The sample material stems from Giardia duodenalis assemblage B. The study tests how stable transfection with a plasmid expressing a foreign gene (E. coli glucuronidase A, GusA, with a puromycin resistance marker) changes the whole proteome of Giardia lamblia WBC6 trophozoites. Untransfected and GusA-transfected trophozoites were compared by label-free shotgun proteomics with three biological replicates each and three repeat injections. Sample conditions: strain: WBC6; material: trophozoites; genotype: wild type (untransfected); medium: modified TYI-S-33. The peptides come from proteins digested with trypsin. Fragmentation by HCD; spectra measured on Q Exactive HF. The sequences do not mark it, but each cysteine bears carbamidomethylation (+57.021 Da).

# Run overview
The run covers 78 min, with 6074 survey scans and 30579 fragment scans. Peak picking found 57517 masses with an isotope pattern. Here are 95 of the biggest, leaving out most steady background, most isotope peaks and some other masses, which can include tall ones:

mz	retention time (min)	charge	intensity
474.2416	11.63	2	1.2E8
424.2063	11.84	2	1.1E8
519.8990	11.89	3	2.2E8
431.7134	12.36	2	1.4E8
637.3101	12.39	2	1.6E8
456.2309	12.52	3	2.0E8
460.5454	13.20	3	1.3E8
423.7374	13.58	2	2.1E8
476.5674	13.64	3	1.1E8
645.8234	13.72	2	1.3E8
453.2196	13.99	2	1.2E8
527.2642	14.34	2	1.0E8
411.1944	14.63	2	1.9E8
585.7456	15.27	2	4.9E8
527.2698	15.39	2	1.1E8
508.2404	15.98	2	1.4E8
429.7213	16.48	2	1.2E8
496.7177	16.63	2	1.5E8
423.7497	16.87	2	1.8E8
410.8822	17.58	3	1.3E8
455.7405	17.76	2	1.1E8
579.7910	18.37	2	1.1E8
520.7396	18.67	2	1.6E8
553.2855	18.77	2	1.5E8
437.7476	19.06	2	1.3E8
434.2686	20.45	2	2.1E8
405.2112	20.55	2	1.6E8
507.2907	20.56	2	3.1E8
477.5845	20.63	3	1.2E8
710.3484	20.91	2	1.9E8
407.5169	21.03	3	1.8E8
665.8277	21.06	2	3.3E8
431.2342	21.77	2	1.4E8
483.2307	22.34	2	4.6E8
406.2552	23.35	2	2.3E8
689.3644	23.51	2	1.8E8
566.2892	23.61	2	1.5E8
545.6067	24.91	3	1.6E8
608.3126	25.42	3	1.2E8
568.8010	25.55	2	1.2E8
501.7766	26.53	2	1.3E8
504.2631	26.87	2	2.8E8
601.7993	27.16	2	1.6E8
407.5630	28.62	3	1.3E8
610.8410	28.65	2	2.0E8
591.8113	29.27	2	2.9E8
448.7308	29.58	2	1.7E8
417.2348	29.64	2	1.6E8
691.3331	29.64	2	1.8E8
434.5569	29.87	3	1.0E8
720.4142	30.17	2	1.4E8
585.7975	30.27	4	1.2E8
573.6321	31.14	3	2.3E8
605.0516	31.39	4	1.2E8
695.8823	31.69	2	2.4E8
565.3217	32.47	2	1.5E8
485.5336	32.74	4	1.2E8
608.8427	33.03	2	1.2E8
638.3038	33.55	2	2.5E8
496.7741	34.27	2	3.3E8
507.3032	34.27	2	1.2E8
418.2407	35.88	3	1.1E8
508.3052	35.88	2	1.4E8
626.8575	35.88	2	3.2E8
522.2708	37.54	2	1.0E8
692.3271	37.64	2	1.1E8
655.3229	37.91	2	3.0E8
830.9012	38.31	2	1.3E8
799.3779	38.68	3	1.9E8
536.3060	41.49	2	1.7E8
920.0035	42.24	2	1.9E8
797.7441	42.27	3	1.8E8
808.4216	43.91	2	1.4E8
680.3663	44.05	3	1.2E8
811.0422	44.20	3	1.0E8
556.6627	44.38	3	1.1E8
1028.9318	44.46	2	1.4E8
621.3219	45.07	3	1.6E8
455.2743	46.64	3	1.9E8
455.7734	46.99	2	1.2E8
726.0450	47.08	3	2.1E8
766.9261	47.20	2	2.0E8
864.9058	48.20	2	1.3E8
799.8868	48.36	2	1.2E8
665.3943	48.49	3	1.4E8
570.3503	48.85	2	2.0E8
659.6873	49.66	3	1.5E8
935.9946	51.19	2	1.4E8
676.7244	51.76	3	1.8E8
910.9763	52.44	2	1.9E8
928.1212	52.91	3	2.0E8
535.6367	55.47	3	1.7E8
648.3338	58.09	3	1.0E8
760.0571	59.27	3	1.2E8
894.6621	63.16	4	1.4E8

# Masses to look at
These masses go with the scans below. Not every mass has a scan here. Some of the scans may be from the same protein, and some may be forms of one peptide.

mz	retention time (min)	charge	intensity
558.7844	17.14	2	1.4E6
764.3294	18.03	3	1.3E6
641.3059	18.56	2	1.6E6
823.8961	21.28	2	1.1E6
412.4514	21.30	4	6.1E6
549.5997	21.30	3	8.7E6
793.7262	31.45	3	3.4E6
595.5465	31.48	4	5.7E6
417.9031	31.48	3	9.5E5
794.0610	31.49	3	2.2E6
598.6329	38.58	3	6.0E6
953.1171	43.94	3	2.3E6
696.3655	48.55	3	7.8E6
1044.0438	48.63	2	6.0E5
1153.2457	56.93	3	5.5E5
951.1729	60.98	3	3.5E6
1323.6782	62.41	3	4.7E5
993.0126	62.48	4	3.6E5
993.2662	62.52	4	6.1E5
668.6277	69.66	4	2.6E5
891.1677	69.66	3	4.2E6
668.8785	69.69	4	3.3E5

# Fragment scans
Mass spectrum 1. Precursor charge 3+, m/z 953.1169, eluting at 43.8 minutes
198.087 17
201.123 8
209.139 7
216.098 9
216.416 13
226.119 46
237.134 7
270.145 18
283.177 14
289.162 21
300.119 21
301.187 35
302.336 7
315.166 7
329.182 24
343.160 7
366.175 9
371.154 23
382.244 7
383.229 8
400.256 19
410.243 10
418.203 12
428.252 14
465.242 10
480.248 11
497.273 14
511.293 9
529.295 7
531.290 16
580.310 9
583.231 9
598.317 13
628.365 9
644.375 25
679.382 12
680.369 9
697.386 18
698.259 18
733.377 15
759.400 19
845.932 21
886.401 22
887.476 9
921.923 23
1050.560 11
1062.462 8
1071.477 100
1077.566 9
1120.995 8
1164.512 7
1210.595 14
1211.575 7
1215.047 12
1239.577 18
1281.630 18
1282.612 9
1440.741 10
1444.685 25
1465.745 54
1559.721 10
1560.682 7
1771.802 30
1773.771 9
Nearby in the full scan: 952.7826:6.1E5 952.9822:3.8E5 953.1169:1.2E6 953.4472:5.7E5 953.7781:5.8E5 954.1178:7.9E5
Putative peptide: GTGIVTSVPSDAPDDYACYKDILENR selected as M+1
ID confidence: 99%
From: leucine--tRNA ligase (QR46_1939, A0A132NVF1)
Peaks accounted for:
- b3-H2O, 198.087
- internal VT, 201.123
- b3, 216.098
- y2, 289.162
- internal PSD, 300.119
- a4, 301.187
- b4, 329.182
- internal PSDA, 371.154
- a5, 400.256
- b5-H2O, 410.243
- y3, 418.203
- b5, 428.252
- b6-H2O, 511.293
- b6, 529.295
- y4, 531.290
- b7-H2O, 598.317
- y5, 644.375
- b8-H2O, 697.386
- y6, 759.400
- y14²⁺, 886.401
- y15²⁺, 921.923
- y8, 1050.560
- y18-H2O²⁺, 1062.462
- y18²⁺, 1071.477
- y19²⁺, 1120.995
- y20²⁺, 1164.512
- y9, 1210.595
- b23-NH3²⁺, 1211.575
- y21²⁺, 1215.047
- y10, 1281.630
- y11, 1444.685
- y12, 1559.721
- y14, 1771.802

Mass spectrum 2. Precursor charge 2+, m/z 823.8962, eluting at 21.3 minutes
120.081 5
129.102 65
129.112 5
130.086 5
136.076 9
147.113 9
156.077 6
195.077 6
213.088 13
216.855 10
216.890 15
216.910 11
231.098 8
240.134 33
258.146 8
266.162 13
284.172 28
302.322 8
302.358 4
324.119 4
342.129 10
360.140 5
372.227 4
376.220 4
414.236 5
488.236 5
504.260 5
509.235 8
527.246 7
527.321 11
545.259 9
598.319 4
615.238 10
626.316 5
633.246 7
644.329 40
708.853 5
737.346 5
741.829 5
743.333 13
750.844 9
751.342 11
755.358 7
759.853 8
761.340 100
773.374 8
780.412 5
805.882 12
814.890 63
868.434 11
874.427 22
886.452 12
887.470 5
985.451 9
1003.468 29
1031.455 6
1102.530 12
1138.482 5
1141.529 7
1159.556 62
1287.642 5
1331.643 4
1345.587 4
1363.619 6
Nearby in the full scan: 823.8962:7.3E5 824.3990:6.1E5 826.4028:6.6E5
Putative peptide: ETEKGVEIPCGYHK
ID confidence: 99%
Peaks accounted for:
- y1-H2O, 129.102
- y1-NH3, 130.086
- imm(Y), 136.076
- y1, 147.113
- b2-H2O, 213.088
- b2, 231.098
- internal EK-H2O, 240.134
- internal EK, 258.146
- y2-H2O, 266.162
- y2, 284.172
- b3-H2O, 342.129
- b3, 360.140
- internal EKGV, 414.236
- b4, 488.236
- y4, 504.260
- b5-H2O, 527.246
- b5, 545.259
- internal PCGYH, 615.238
- b6-H2O, 626.316
- b6, 644.329
- y12²⁺, 708.853
- b13²⁺, 750.844
- b13²⁺ isotope, 751.342
- b7-H2O, 755.358
- y6, 761.340
- b7, 773.374
- parent-H2O²⁺, 814.890
- b8-H2O, 868.434
- y7, 874.427
- b8, 886.452
- y8-H2O, 985.451
- y8, 1003.468
- y9, 1102.530
- y10, 1159.556
- y11, 1287.642
- b12, 1363.619

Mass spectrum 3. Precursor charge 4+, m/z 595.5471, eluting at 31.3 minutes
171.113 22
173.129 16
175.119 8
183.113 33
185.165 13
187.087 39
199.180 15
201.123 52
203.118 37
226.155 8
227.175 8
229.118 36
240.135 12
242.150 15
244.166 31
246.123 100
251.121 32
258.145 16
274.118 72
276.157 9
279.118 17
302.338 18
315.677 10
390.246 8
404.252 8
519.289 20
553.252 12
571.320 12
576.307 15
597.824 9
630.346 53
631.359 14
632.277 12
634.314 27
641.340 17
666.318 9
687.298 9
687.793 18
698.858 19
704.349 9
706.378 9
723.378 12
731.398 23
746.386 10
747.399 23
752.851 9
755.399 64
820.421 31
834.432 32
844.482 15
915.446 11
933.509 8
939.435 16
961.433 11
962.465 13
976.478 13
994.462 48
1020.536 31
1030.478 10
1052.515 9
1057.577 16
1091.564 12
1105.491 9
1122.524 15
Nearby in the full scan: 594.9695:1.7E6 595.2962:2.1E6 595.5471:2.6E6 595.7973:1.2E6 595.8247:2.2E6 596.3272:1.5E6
Putative peptide: LDSANNDKITALQCSLDESRK selected as M+1
ID confidence: 90%
Peaks accounted for:
- a2, 201.123
- b2, 229.118
- y3, 390.246
- y4, 519.289
- y9-NH3²⁺, 553.252
- y5, 634.314
- y12²⁺, 704.349
- y6, 747.399
- y7, 834.432
- y8, 994.462
- y9-NH3, 1105.491
- y9, 1122.524

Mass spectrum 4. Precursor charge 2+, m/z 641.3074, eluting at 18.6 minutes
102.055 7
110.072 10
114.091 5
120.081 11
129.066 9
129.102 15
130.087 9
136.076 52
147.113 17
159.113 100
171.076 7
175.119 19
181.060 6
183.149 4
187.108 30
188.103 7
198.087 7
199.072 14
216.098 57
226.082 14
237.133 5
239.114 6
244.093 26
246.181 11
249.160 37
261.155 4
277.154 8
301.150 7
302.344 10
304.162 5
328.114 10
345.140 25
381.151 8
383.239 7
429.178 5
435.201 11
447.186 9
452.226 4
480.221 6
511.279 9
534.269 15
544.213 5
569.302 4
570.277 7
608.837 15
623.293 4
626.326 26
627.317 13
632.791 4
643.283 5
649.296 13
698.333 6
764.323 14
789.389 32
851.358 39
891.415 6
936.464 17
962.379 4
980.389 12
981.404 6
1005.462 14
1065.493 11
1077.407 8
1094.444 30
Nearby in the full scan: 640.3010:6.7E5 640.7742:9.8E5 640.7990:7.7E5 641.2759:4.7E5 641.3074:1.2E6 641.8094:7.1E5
Putative peptide: YLNTYHDEVK
ID confidence: 99%
From: leucine--tRNA ligase (QR46_1939, A0A132NVF1)
Peaks accounted for:
- imm(E), 102.055
- imm(H), 110.072
- y1-H2O, 129.102
- y1-NH3, 130.087
- imm(Y), 136.076
- y1, 147.113
- y2, 246.181
- a2, 249.160
- b2, 277.154
- parent-NH3²⁺, 632.791
- y7, 891.415
- y8, 1005.462
Probable second peptide in the scan: SVNESDDVMER, charge 2, m/z 640.77; its peaks: y1 175.119, b2 187.108, b3 301.150, y2 304.162, y3 435.201, y4 534.269, y5 649.296, y6 764.323, y7 851.358, y9 1094.444

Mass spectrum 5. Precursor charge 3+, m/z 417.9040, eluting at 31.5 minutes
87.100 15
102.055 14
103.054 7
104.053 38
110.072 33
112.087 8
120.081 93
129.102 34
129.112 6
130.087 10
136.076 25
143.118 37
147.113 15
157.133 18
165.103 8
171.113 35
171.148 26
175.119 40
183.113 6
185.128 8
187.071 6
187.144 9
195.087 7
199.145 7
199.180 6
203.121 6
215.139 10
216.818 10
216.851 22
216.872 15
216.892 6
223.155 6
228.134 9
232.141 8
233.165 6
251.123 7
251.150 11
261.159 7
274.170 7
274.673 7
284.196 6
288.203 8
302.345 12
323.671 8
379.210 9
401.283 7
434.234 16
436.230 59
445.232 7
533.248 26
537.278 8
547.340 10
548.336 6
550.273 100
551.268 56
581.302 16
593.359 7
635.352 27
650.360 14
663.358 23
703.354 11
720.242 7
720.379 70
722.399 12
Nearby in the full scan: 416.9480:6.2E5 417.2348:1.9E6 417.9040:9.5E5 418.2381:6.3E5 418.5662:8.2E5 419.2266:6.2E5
Putative peptide: LHLGHLFSATR
ID confidence: 30%
From: leucine--tRNA ligase (QR46_1939, A0A132NVF1), if the peptide is right
Peaks accounted for:
- imm(H), 110.072
- imm(R-NH3), 112.087
- imm(F), 120.081
- y3-H2O²⁺, 165.103
- y1, 175.119
- a2, 223.155
- b2, 251.150
- y4, 434.234
- y8-NH3²⁺, 436.230
- internal HLGH, 445.232
- y5, 581.302

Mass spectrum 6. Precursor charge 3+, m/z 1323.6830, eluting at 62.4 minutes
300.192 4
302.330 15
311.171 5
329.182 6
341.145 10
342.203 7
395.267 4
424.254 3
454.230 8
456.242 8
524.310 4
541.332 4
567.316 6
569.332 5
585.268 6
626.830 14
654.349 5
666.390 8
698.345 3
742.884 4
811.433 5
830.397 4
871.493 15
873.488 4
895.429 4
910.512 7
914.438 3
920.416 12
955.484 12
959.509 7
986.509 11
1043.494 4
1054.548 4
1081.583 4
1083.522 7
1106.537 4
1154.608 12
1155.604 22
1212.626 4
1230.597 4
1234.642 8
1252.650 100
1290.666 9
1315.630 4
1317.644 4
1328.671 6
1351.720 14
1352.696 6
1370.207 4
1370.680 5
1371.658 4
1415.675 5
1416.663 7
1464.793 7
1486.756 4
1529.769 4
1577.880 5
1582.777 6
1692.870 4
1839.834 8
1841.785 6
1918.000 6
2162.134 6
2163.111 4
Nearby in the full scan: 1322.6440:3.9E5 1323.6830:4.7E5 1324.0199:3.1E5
Putative peptide: LQSLVLECSTVSAPSSFPFPQDLLVPTVSVDEQLHK selected as M+1
ID confidence: 90%
Peaks accounted for:
- internal SLV, 300.192
- b3-H2O, 311.171
- b3, 329.182
- internal PQD, 341.145
- internal VLE, 342.203
- b4-H2O, 424.254
- internal PQDL, 454.230
- b5-NH3, 524.310
- b5, 541.332
- internal PQDLL, 567.316
- internal PFPQD, 585.268
- y11²⁺, 626.830
- y5, 654.349
- internal PFPQDL, 698.345
- y8, 955.484
- y17²⁺, 959.509
- y9, 1054.548
- y19²⁺, 1081.583
- y10, 1155.604
- b11-H2O, 1212.626
- y11-H2O, 1234.642
- y11, 1252.650
- y23²⁺, 1290.666
- y12, 1351.720
- b13-H2O, 1370.680
- b13-NH3, 1371.658
- y13, 1464.793
- y14, 1577.880
- y17, 1918.000
- y19, 2162.134

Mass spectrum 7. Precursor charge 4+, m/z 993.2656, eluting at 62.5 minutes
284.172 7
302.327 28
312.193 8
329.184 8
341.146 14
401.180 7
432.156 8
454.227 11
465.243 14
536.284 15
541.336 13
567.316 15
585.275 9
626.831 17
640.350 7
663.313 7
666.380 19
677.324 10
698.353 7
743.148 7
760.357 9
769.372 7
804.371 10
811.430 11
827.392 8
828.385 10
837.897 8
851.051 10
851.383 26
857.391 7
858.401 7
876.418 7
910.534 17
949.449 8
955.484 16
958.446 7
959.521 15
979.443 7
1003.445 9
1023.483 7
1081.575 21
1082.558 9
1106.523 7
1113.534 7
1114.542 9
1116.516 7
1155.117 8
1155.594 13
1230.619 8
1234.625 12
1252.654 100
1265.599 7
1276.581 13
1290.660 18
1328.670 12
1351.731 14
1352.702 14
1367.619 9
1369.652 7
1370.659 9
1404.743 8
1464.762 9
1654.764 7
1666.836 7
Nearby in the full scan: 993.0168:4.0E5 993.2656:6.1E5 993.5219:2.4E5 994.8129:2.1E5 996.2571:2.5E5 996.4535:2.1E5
Putative peptide: LQSLVLECSTVSAPSSFPFPQDLLVPTVSVDEQLHK selected as M+2
ID confidence: 90%
Peaks accounted for:
- y2, 284.172
- b3, 329.184
- internal PQD, 341.146
- internal PQDL, 454.227
- b5, 541.336
- internal PQDLL, 567.316
- y11²⁺, 626.831
- internal PSSFPF, 663.313
- internal PQDLLV, 666.380
- internal PFPQDL, 698.353
- y6, 769.372
- y8, 955.484
- y17²⁺, 959.521
- y19²⁺, 1081.575
- b10-NH3, 1114.542
- y20²⁺, 1155.117
- y10, 1155.594
- b11, 1230.619
- y11-H2O, 1234.625
- y11, 1252.654
- y23²⁺, 1290.660
- y12, 1351.731

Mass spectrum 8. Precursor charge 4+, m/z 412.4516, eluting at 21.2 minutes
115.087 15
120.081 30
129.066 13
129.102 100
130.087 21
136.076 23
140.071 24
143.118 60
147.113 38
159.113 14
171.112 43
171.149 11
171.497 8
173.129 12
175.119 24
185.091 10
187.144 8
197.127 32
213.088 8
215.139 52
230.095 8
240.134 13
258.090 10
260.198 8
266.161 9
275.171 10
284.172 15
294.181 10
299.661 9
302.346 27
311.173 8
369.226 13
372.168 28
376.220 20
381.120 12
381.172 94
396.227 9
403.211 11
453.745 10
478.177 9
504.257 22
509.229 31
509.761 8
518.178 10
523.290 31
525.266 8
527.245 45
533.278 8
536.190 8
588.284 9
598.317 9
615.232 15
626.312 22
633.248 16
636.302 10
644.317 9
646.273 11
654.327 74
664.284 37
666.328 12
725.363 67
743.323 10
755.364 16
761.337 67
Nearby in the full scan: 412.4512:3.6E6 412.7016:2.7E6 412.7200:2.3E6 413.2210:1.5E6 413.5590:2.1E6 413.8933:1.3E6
The same neutral mass as scan 2, at another charge and at about the same time. Shared peaks include scan 2's b6, y1, y2, y4 and y6.
Putative peptide: ETEKGVEIPCGYHK
ID confidence: 90%
Peaks accounted for:
- y1-H2O, 129.102
- y1-NH3, 130.087
- imm(Y), 136.076
- y1, 147.113
- b2-H2O, 213.088
- y2-H2O, 266.161
- y2, 284.172
- internal CGY, 381.120
- y6²⁺, 381.172
- internal PCGY, 478.177
- y4, 504.257
- internal CGYH, 518.178
- b5-H2O, 527.245
- internal PCGYH, 615.232
- b6-H2O, 626.312
- b6, 644.317
- y5, 664.284
- b7-H2O, 755.364
- y6, 761.337

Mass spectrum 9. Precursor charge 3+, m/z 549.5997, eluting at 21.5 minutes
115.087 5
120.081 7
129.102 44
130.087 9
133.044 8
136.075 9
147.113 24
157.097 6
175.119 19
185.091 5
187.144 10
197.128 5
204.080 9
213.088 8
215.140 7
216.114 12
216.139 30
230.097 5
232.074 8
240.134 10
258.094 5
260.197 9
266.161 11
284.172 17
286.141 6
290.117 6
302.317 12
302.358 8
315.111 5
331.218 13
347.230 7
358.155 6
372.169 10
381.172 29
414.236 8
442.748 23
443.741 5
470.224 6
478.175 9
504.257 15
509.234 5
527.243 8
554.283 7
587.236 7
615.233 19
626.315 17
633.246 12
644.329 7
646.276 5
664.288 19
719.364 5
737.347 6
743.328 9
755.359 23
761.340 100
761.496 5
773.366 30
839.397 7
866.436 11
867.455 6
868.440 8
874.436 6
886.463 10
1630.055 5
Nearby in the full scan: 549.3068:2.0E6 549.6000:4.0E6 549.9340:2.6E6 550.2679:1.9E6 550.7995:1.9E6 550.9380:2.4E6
Same neutral mass as scan 8, at another charge and at about the same time. Shared peaks include scan 8's b6, y1, y2, y4, y5, y6 and y6²⁺.
Putative peptide: ETEKGVEIPCGYHK
ID confidence: 99%
Peaks accounted for:
- y1-H2O, 129.102
- y1-NH3, 130.087
- imm(C(cam)), 133.044
- imm(Y), 136.075
- y1, 147.113
- internal GV, 157.097
- b2-H2O, 213.088
- y2-H2O, 266.161
- y2, 284.172
- internal GVE, 286.141
- internal PCG, 315.111
- y6²⁺, 381.172
- internal EKGV, 414.236
- b4-H2O, 470.224
- internal PCGY, 478.175
- y4, 504.257
- b5-H2O, 527.243
- internal PCGYH, 615.233
- b6-H2O, 626.315
- b6, 644.329
- y5, 664.288
- b7-H2O, 755.359
- y6, 761.340
- b7, 773.366
- b8-H2O, 868.440
- b8, 886.463

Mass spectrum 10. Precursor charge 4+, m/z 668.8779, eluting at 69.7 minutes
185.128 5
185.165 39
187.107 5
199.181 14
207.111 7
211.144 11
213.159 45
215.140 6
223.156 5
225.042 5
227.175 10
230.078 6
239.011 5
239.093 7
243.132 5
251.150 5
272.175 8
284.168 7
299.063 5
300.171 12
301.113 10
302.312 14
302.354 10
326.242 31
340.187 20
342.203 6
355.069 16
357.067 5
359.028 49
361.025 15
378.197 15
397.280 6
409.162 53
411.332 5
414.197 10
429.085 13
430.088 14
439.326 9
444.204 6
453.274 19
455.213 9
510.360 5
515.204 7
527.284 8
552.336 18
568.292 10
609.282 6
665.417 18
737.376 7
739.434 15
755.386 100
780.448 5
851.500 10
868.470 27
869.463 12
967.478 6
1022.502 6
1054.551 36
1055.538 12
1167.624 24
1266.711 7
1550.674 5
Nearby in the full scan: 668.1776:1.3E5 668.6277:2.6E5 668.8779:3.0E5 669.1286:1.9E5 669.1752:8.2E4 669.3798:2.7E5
Putative peptide: LVLIANDVDPLELVLWLPTLCHK selected as M+1
ID confidence: 99%
Peaks accounted for:
- internal IA, 185.128
- a2, 185.165
- internal LI-CO, 199.181
- internal PL, 211.144
- b2, 213.159
- internal TL, 215.140
- internal LI, 227.175
- internal ND, 230.078
- internal LE, 243.132
- internal LW-CO, 272.175
- y2, 284.168
- internal LW, 300.171
- internal AND, 301.113
- b3, 326.242
- internal PLE, 340.187
- internal ELV, 342.203
- y6²⁺, 378.197
- internal VLIA, 397.280
- a4, 411.332
- internal IAND, 414.197
- b4, 439.326
- y3, 444.204
- internal DPLE, 455.213
- b5, 510.360
- internal PLELV, 552.336
- internal PTLCH, 609.282
- y6-H2O, 737.376
- b7, 739.434
- y6, 755.386
- y7, 868.470
- y8, 1054.551
- y9, 1167.624
- y10, 1266.711

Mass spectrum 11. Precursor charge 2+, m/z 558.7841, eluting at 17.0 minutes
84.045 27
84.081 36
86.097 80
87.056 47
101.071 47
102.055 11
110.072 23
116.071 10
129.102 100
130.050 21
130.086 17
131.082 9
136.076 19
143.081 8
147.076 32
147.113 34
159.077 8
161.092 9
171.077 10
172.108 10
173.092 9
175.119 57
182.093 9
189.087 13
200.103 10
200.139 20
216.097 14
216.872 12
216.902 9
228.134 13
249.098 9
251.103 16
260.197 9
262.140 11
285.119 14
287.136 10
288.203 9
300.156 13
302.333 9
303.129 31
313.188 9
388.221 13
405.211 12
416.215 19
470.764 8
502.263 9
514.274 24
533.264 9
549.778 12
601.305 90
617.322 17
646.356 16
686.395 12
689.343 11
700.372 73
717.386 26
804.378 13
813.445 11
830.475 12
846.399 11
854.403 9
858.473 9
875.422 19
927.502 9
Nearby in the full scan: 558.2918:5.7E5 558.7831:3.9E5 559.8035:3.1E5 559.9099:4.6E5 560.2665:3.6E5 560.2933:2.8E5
Putative peptide: EETANNAVLR
ID confidence: 70%
Could also be: GTNNINQLDK (5%)
Another sequence also explains some of the peaks.
From: leucine--tRNA ligase (QR46_1939, A0A132NVF1), if the peptide is right
Peaks accounted for (first sequence):
- imm(E-H2O), 84.045
- imm(L/I), 86.097
- imm(N), 87.056
- a1, 102.055
- y1, 175.119
- y2, 288.203
- parent-H2O²⁺, 549.778
- y6, 686.395
- y8, 858.473
Probable second peptide in the scan: STNLVSPNQR, charge 2, m/z 558.29; its peaks: b2 189.087, b3 303.129, b4 416.215, y4 514.274, y5 601.305, y6 700.372, y8 927.502

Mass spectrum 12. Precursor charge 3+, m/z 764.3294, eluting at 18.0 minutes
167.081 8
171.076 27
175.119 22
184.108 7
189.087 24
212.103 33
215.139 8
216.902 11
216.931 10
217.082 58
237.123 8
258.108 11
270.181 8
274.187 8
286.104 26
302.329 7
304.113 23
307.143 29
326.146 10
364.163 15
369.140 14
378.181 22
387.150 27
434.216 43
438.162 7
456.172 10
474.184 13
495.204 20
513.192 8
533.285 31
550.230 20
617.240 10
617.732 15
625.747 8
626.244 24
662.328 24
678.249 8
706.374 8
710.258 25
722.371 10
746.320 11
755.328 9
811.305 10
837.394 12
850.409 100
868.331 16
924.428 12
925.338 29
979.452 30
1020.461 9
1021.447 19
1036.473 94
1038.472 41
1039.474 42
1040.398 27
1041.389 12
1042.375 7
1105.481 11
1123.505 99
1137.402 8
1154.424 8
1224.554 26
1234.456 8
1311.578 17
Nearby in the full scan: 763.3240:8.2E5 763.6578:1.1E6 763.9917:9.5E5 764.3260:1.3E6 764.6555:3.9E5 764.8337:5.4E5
Putative peptide: no peptide assigned

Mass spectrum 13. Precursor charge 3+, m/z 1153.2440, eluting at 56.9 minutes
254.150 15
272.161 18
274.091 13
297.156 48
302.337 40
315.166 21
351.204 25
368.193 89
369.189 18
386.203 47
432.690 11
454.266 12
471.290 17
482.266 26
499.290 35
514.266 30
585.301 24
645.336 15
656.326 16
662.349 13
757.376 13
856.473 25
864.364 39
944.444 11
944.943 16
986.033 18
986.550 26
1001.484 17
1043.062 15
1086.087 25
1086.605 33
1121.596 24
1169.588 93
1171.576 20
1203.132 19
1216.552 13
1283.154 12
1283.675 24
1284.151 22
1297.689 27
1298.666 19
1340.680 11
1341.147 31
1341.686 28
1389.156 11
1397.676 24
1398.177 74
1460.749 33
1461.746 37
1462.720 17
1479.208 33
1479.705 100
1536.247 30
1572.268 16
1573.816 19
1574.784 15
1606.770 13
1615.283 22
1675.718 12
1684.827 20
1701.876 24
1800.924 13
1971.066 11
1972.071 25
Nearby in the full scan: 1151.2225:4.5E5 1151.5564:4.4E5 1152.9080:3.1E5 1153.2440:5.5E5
Putative peptide: NLSALYN[Deamidated]DCYASLGLVQIYKPTDVTAAYGFK selected as M+1
ID confidence: 85%
Peaks accounted for:
- internal LSA-H2O, 254.150
- internal LSA, 272.161
- b3-H2O, 297.156
- b3, 315.166
- y3, 351.204
- b4-H2O, 368.193
- b4, 386.203
- a5, 471.290
- b5-NH3, 482.266
- b5, 499.290
- y4, 514.266
- y5, 585.301
- b6-NH3, 645.336
- b6, 662.349
- y7, 757.376
- y8, 856.473
- y18²⁺, 986.033
- y20²⁺, 1086.087
- y21²⁺, 1121.596
- y11, 1169.588
- y22²⁺, 1203.132
- y23²⁺, 1283.154
- y12, 1297.689
- y24²⁺, 1340.680
- b24-H2O²⁺, 1341.686
- y25-H2O²⁺, 1389.156
- y25²⁺, 1398.177
- y13, 1460.749
- y13 isotope, 1461.746
- y26²⁺, 1479.705
- y27²⁺, 1536.247
- y14, 1573.816
- y29-NH3²⁺, 1606.770
- y29²⁺, 1615.283
- y15-NH3, 1684.827
- y15, 1701.876
- y16, 1800.924
- y18, 1971.066
- y18 isotope, 1972.071

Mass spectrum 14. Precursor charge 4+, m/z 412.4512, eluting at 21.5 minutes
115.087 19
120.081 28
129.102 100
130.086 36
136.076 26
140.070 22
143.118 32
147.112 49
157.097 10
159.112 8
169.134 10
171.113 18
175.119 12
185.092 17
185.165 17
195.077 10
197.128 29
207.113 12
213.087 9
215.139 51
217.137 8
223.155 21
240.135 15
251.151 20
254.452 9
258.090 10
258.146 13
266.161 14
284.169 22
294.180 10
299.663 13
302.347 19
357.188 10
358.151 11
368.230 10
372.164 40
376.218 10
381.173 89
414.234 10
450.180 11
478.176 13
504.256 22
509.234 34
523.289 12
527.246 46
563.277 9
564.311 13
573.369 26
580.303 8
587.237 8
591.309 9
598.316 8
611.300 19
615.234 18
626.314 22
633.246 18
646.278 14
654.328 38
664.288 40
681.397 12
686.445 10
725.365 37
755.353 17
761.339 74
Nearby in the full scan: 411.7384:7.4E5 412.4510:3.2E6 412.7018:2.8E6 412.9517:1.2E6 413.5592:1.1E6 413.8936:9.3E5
The same neutral mass as scan 9, in a different charge state and at about the same time. Shared peaks include that scan's y1, y2, y4, y5, y6 and y6²⁺.
Putative peptide: ETEKGVEIPCGYHK
ID confidence: 90%
Peaks accounted for:
- y1-H2O, 129.102
- y1-NH3, 130.086
- imm(Y), 136.076
- y1, 147.112
- b2-H2O, 213.087
- y6³⁺, 254.452
- y2-H2O, 266.161
- y2, 284.169
- internal GYH, 358.151
- y6²⁺, 381.173
- internal EKGV, 414.234
- internal PCGY, 478.176
- y4, 504.256
- b5-H2O, 527.246
- internal PCGYH, 615.234
- b6-H2O, 626.314
- y5, 664.288
- b7-H2O, 755.353
- y6, 761.339
Probable second peptide in the scan: VAMFTQK, charge 2, m/z 412.72; its peaks: b2 171.113, y3 376.218, y4 523.289, y5 654.328, y6 725.365

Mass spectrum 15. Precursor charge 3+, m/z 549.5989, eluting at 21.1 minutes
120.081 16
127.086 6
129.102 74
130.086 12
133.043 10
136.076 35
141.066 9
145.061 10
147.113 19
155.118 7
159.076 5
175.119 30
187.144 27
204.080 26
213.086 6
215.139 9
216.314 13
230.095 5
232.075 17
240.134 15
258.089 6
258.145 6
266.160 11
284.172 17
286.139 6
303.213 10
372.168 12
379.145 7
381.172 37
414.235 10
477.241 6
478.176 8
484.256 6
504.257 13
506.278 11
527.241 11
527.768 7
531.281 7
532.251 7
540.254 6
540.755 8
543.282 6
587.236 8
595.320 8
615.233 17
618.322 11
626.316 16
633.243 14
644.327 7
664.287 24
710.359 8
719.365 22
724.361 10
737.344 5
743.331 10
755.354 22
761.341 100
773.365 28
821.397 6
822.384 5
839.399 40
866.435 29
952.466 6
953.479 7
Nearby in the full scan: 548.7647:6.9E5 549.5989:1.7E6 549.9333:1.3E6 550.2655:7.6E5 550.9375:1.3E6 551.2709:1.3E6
The same neutral mass as scan 14, in a different charge state and at about the same time. Recurring here: scan 14's y1, y2, y4, y5, y6 and y6²⁺.
Putative peptide: ETEKGVEIPCGYHK
ID confidence: 99%
Peaks accounted for:
- y1-H2O, 129.102
- y1-NH3, 130.086
- imm(C(cam)), 133.043
- imm(Y), 136.076
- y1, 147.113
- b2-H2O, 213.086
- y2-H2O, 266.160
- y2, 284.172
- internal GVE, 286.139
- y6²⁺, 381.172
- internal EKGV, 414.235
- internal PCGY, 478.176
- y4, 504.257
- b5-H2O, 527.241
- internal PCGYH, 615.233
- b6-H2O, 626.316
- b6, 644.327
- y5, 664.287
- b7-H2O, 755.354
- y6, 761.341
- b7, 773.365

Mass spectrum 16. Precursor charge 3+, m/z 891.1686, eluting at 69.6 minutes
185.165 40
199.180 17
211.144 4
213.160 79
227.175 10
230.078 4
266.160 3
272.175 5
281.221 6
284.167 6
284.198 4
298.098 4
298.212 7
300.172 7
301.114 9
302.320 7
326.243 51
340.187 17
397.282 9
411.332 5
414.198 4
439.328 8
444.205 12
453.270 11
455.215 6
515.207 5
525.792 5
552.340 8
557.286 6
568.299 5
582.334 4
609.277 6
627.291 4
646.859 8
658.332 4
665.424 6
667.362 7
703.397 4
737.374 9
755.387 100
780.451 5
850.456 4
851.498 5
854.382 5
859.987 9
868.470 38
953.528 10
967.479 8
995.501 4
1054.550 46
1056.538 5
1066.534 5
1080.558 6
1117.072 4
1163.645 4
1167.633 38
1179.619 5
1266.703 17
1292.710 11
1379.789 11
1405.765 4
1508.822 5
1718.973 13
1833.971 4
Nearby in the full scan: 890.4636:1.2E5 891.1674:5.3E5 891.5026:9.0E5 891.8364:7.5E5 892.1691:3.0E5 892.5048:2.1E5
Putative peptide: LVLIANDVDPLELVLWLPTLCHK
ID confidence: 99%
Peaks accounted for:
- a2, 185.165
- internal LI-CO, 199.180
- internal PL, 211.144
- b2, 213.160
- internal LI, 227.175
- internal ND, 230.078
- y2-H2O, 266.160
- internal LW-CO, 272.175
- internal CH, 298.098
- internal LIA, 298.212
- internal LW, 300.172
- internal AND, 301.114
- b3, 326.243
- internal PLE, 340.187
- internal VLIA, 397.282
- a4, 411.332
- internal IAND, 414.198
- b4, 439.328
- y3, 444.205
- internal PLEL, 453.270
- internal DPLE, 455.215
- internal PLELV, 552.340
- y4, 557.286
- internal PTLCH, 609.277
- y5, 658.332
- internal PLELVL, 665.424
- y6-H2O, 737.374
- y6, 755.387
- y7-H2O, 850.456
- y14²⁺, 859.987
- y7, 868.470
- b9, 953.528
- y8, 1054.550
- y9, 1167.633
- y10, 1266.703
- b12, 1292.710
- y11, 1379.789
- y12, 1508.822
- y14, 1718.973

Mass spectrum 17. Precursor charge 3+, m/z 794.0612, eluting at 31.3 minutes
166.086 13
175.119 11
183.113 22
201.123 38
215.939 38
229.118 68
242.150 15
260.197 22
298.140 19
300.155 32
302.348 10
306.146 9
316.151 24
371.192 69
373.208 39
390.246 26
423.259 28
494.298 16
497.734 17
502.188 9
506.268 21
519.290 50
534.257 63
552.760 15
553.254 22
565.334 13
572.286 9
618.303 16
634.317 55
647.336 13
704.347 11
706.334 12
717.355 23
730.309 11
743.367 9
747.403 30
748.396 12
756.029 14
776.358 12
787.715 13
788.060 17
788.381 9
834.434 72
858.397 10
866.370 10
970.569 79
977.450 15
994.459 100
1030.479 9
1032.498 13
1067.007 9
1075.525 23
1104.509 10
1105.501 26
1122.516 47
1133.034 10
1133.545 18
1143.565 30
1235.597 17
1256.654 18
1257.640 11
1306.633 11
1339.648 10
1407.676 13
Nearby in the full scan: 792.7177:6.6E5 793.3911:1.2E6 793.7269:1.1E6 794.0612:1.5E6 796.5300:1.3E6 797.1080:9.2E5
Putative peptide: LDSANNDKITALQCSLDESRK selected as M+2
ID confidence: 99%
Peaks accounted for:
- a2, 201.123
- b2, 229.118
- internal LQ, 242.150
- b3-H2O, 298.140
- b3, 316.151
- y3, 390.246
- y8²⁺, 497.734
- y4, 519.290
- y9-H2O²⁺, 552.760
- y9-NH3²⁺, 553.254
- b11²⁺, 572.286
- y10²⁺, 618.303
- y5, 634.317
- y12²⁺, 704.347
- y19³⁺, 717.355
- b7, 730.309
- y6, 747.403
- parent-NH3³⁺, 787.715
- y7, 834.434
- b8, 858.397
- y8-NH3, 977.450
- y8, 994.459
- y19-NH3²⁺, 1067.007
- y19²⁺, 1075.525
- y9-H2O, 1104.509
- y9-NH3, 1105.501
- y9, 1122.516
- y20²⁺, 1133.034
- y20²⁺ isotope, 1133.545
- b11, 1143.565
- y10, 1235.597
- b12, 1256.654
- y11, 1306.633
- y12, 1407.676

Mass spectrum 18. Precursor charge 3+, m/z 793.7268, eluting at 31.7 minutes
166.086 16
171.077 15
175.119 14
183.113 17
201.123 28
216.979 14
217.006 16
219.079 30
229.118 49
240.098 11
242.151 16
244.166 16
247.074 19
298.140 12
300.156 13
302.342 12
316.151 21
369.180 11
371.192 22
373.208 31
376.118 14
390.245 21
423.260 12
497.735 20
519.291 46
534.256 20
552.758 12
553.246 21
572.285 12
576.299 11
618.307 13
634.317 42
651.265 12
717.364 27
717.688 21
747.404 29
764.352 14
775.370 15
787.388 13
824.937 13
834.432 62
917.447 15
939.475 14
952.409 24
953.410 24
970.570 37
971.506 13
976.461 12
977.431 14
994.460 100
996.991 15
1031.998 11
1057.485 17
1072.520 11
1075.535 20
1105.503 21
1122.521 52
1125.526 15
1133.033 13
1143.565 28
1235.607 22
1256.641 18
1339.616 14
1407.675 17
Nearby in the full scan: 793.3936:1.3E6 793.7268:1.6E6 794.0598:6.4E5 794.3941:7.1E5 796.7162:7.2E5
Putative peptide: LDSANNDKITALQCSLDESRK selected as M+1
ID confidence: 99%
Peaks accounted for:
- a2, 201.123
- b2, 229.118
- internal LQ, 242.151
- b3-H2O, 298.140
- b3, 316.151
- b4-H2O, 369.180
- y3, 390.245
- y8²⁺, 497.735
- y4, 519.291
- y9-H2O²⁺, 552.758
- y9-NH3²⁺, 553.246
- b11²⁺, 572.285
- y10²⁺, 618.307
- y5, 634.317
- y6, 747.404
- b14-NH3²⁺, 764.352
- parent-H2O³⁺, 787.388
- y14²⁺, 824.937
- y7, 834.432
- y16²⁺, 939.475
- y8-H2O, 976.461
- y8-NH3, 977.431
- y8, 994.460
- b10, 1072.520
- y19²⁺, 1075.535
- y9-NH3, 1105.503
- y9, 1122.521
- y20²⁺, 1133.033
- b11, 1143.565
- y10, 1235.607
- b12, 1256.641
- y12, 1407.675

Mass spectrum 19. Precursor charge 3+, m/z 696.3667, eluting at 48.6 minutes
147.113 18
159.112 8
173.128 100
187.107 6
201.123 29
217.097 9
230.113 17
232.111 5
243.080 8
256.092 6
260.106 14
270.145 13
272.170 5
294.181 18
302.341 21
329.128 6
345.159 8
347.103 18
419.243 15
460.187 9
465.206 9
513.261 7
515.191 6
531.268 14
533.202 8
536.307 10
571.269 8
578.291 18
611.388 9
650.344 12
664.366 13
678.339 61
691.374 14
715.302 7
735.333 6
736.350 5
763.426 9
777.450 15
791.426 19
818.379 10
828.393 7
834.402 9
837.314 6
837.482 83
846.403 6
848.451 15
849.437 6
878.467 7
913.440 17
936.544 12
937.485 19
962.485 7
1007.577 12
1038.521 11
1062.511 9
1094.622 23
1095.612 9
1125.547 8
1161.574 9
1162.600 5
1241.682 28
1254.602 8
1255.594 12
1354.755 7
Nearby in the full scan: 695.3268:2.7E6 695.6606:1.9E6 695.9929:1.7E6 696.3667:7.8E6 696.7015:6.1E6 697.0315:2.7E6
Putative peptide: SLSVDCAIFSAVPETHIIK
ID confidence: 99%
Peaks accounted for:
- y1, 147.113
- internal SV-CO, 159.112
- a2, 173.128
- internal SV, 187.107
- b2, 201.123
- b3-H2O, 270.145
- internal CAI, 345.159
- internal DCA, 347.103
- y7²⁺, 419.243
- internal DCAI, 460.187
- internal PETH, 465.206
- internal PETHI, 578.291
- y5, 611.388
- internal PETHII, 691.374
- b7-H2O, 715.302
- b8-H2O, 828.393
- y7, 837.482
- b8, 846.403
- y8, 936.544
- y9, 1007.577
- b10-H2O, 1062.511
- y10, 1094.622
- y11, 1241.682
- y12, 1354.755

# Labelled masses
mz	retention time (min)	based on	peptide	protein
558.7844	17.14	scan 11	EETANNAVLR (uncertain)	leucine--tRNA ligase (A0A132NVF1), if the peptide is right
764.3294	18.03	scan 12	no label	-
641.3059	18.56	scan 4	YLNTYHDEVK	leucine--tRNA ligase (A0A132NVF1)
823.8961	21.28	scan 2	ETEKGVEIPCGYHK	-
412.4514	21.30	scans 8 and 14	ETEKGVEIPCGYHK	-
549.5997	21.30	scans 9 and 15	ETEKGVEIPCGYHK	-
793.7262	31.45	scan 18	LDSANNDKITALQCSLDESRK selected as M+1	-
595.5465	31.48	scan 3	LDSANNDKITALQCSLDESRK selected as M+1	-
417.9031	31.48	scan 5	LHLGHLFSATR (only a guess)	leucine--tRNA ligase (A0A132NVF1), if the peptide is right
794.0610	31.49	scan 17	LDSANNDKITALQCSLDESRK selected as M+2	-
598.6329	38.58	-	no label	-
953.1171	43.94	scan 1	GTGIVTSVPSDAPDDYACYKDILENR selected as M+1	leucine--tRNA ligase (A0A132NVF1)
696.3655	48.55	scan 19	SLSVDCAIFSAVPETHIIK	-
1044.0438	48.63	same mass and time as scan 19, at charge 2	SLSVDCAIFSAVPETHIIK	-
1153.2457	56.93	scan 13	NLSALYN[Deamidated]DCYASLGLVQIYKPTDVTAAYGFK selected as M+1	-
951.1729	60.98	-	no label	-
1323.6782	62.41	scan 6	LQSLVLECSTVSAPSSFPFPQDLLVPTVSVDEQLHK selected as M+1	-
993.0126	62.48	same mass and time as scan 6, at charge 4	LQSLVLECSTVSAPSSFPFPQDLLVPTVSVDEQLHK selected as M+1	-
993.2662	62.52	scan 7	LQSLVLECSTVSAPSSFPFPQDLLVPTVSVDEQLHK selected as M+2	-
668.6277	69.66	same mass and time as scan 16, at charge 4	LVLIANDVDPLELVLWLPTLCHK	-
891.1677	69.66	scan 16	LVLIANDVDPLELVLWLPTLCHK	-
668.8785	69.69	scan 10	LVLIANDVDPLELVLWLPTLCHK selected as M+1	-

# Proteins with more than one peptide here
- Scans 1 and 4: 2 peptides of leucine--tRNA ligase (QR46_1939, A0A132NVF1). These scans cover residues 427-452 and 594-603 of its 1170 residues. Scans 5 and 11 may belong here too.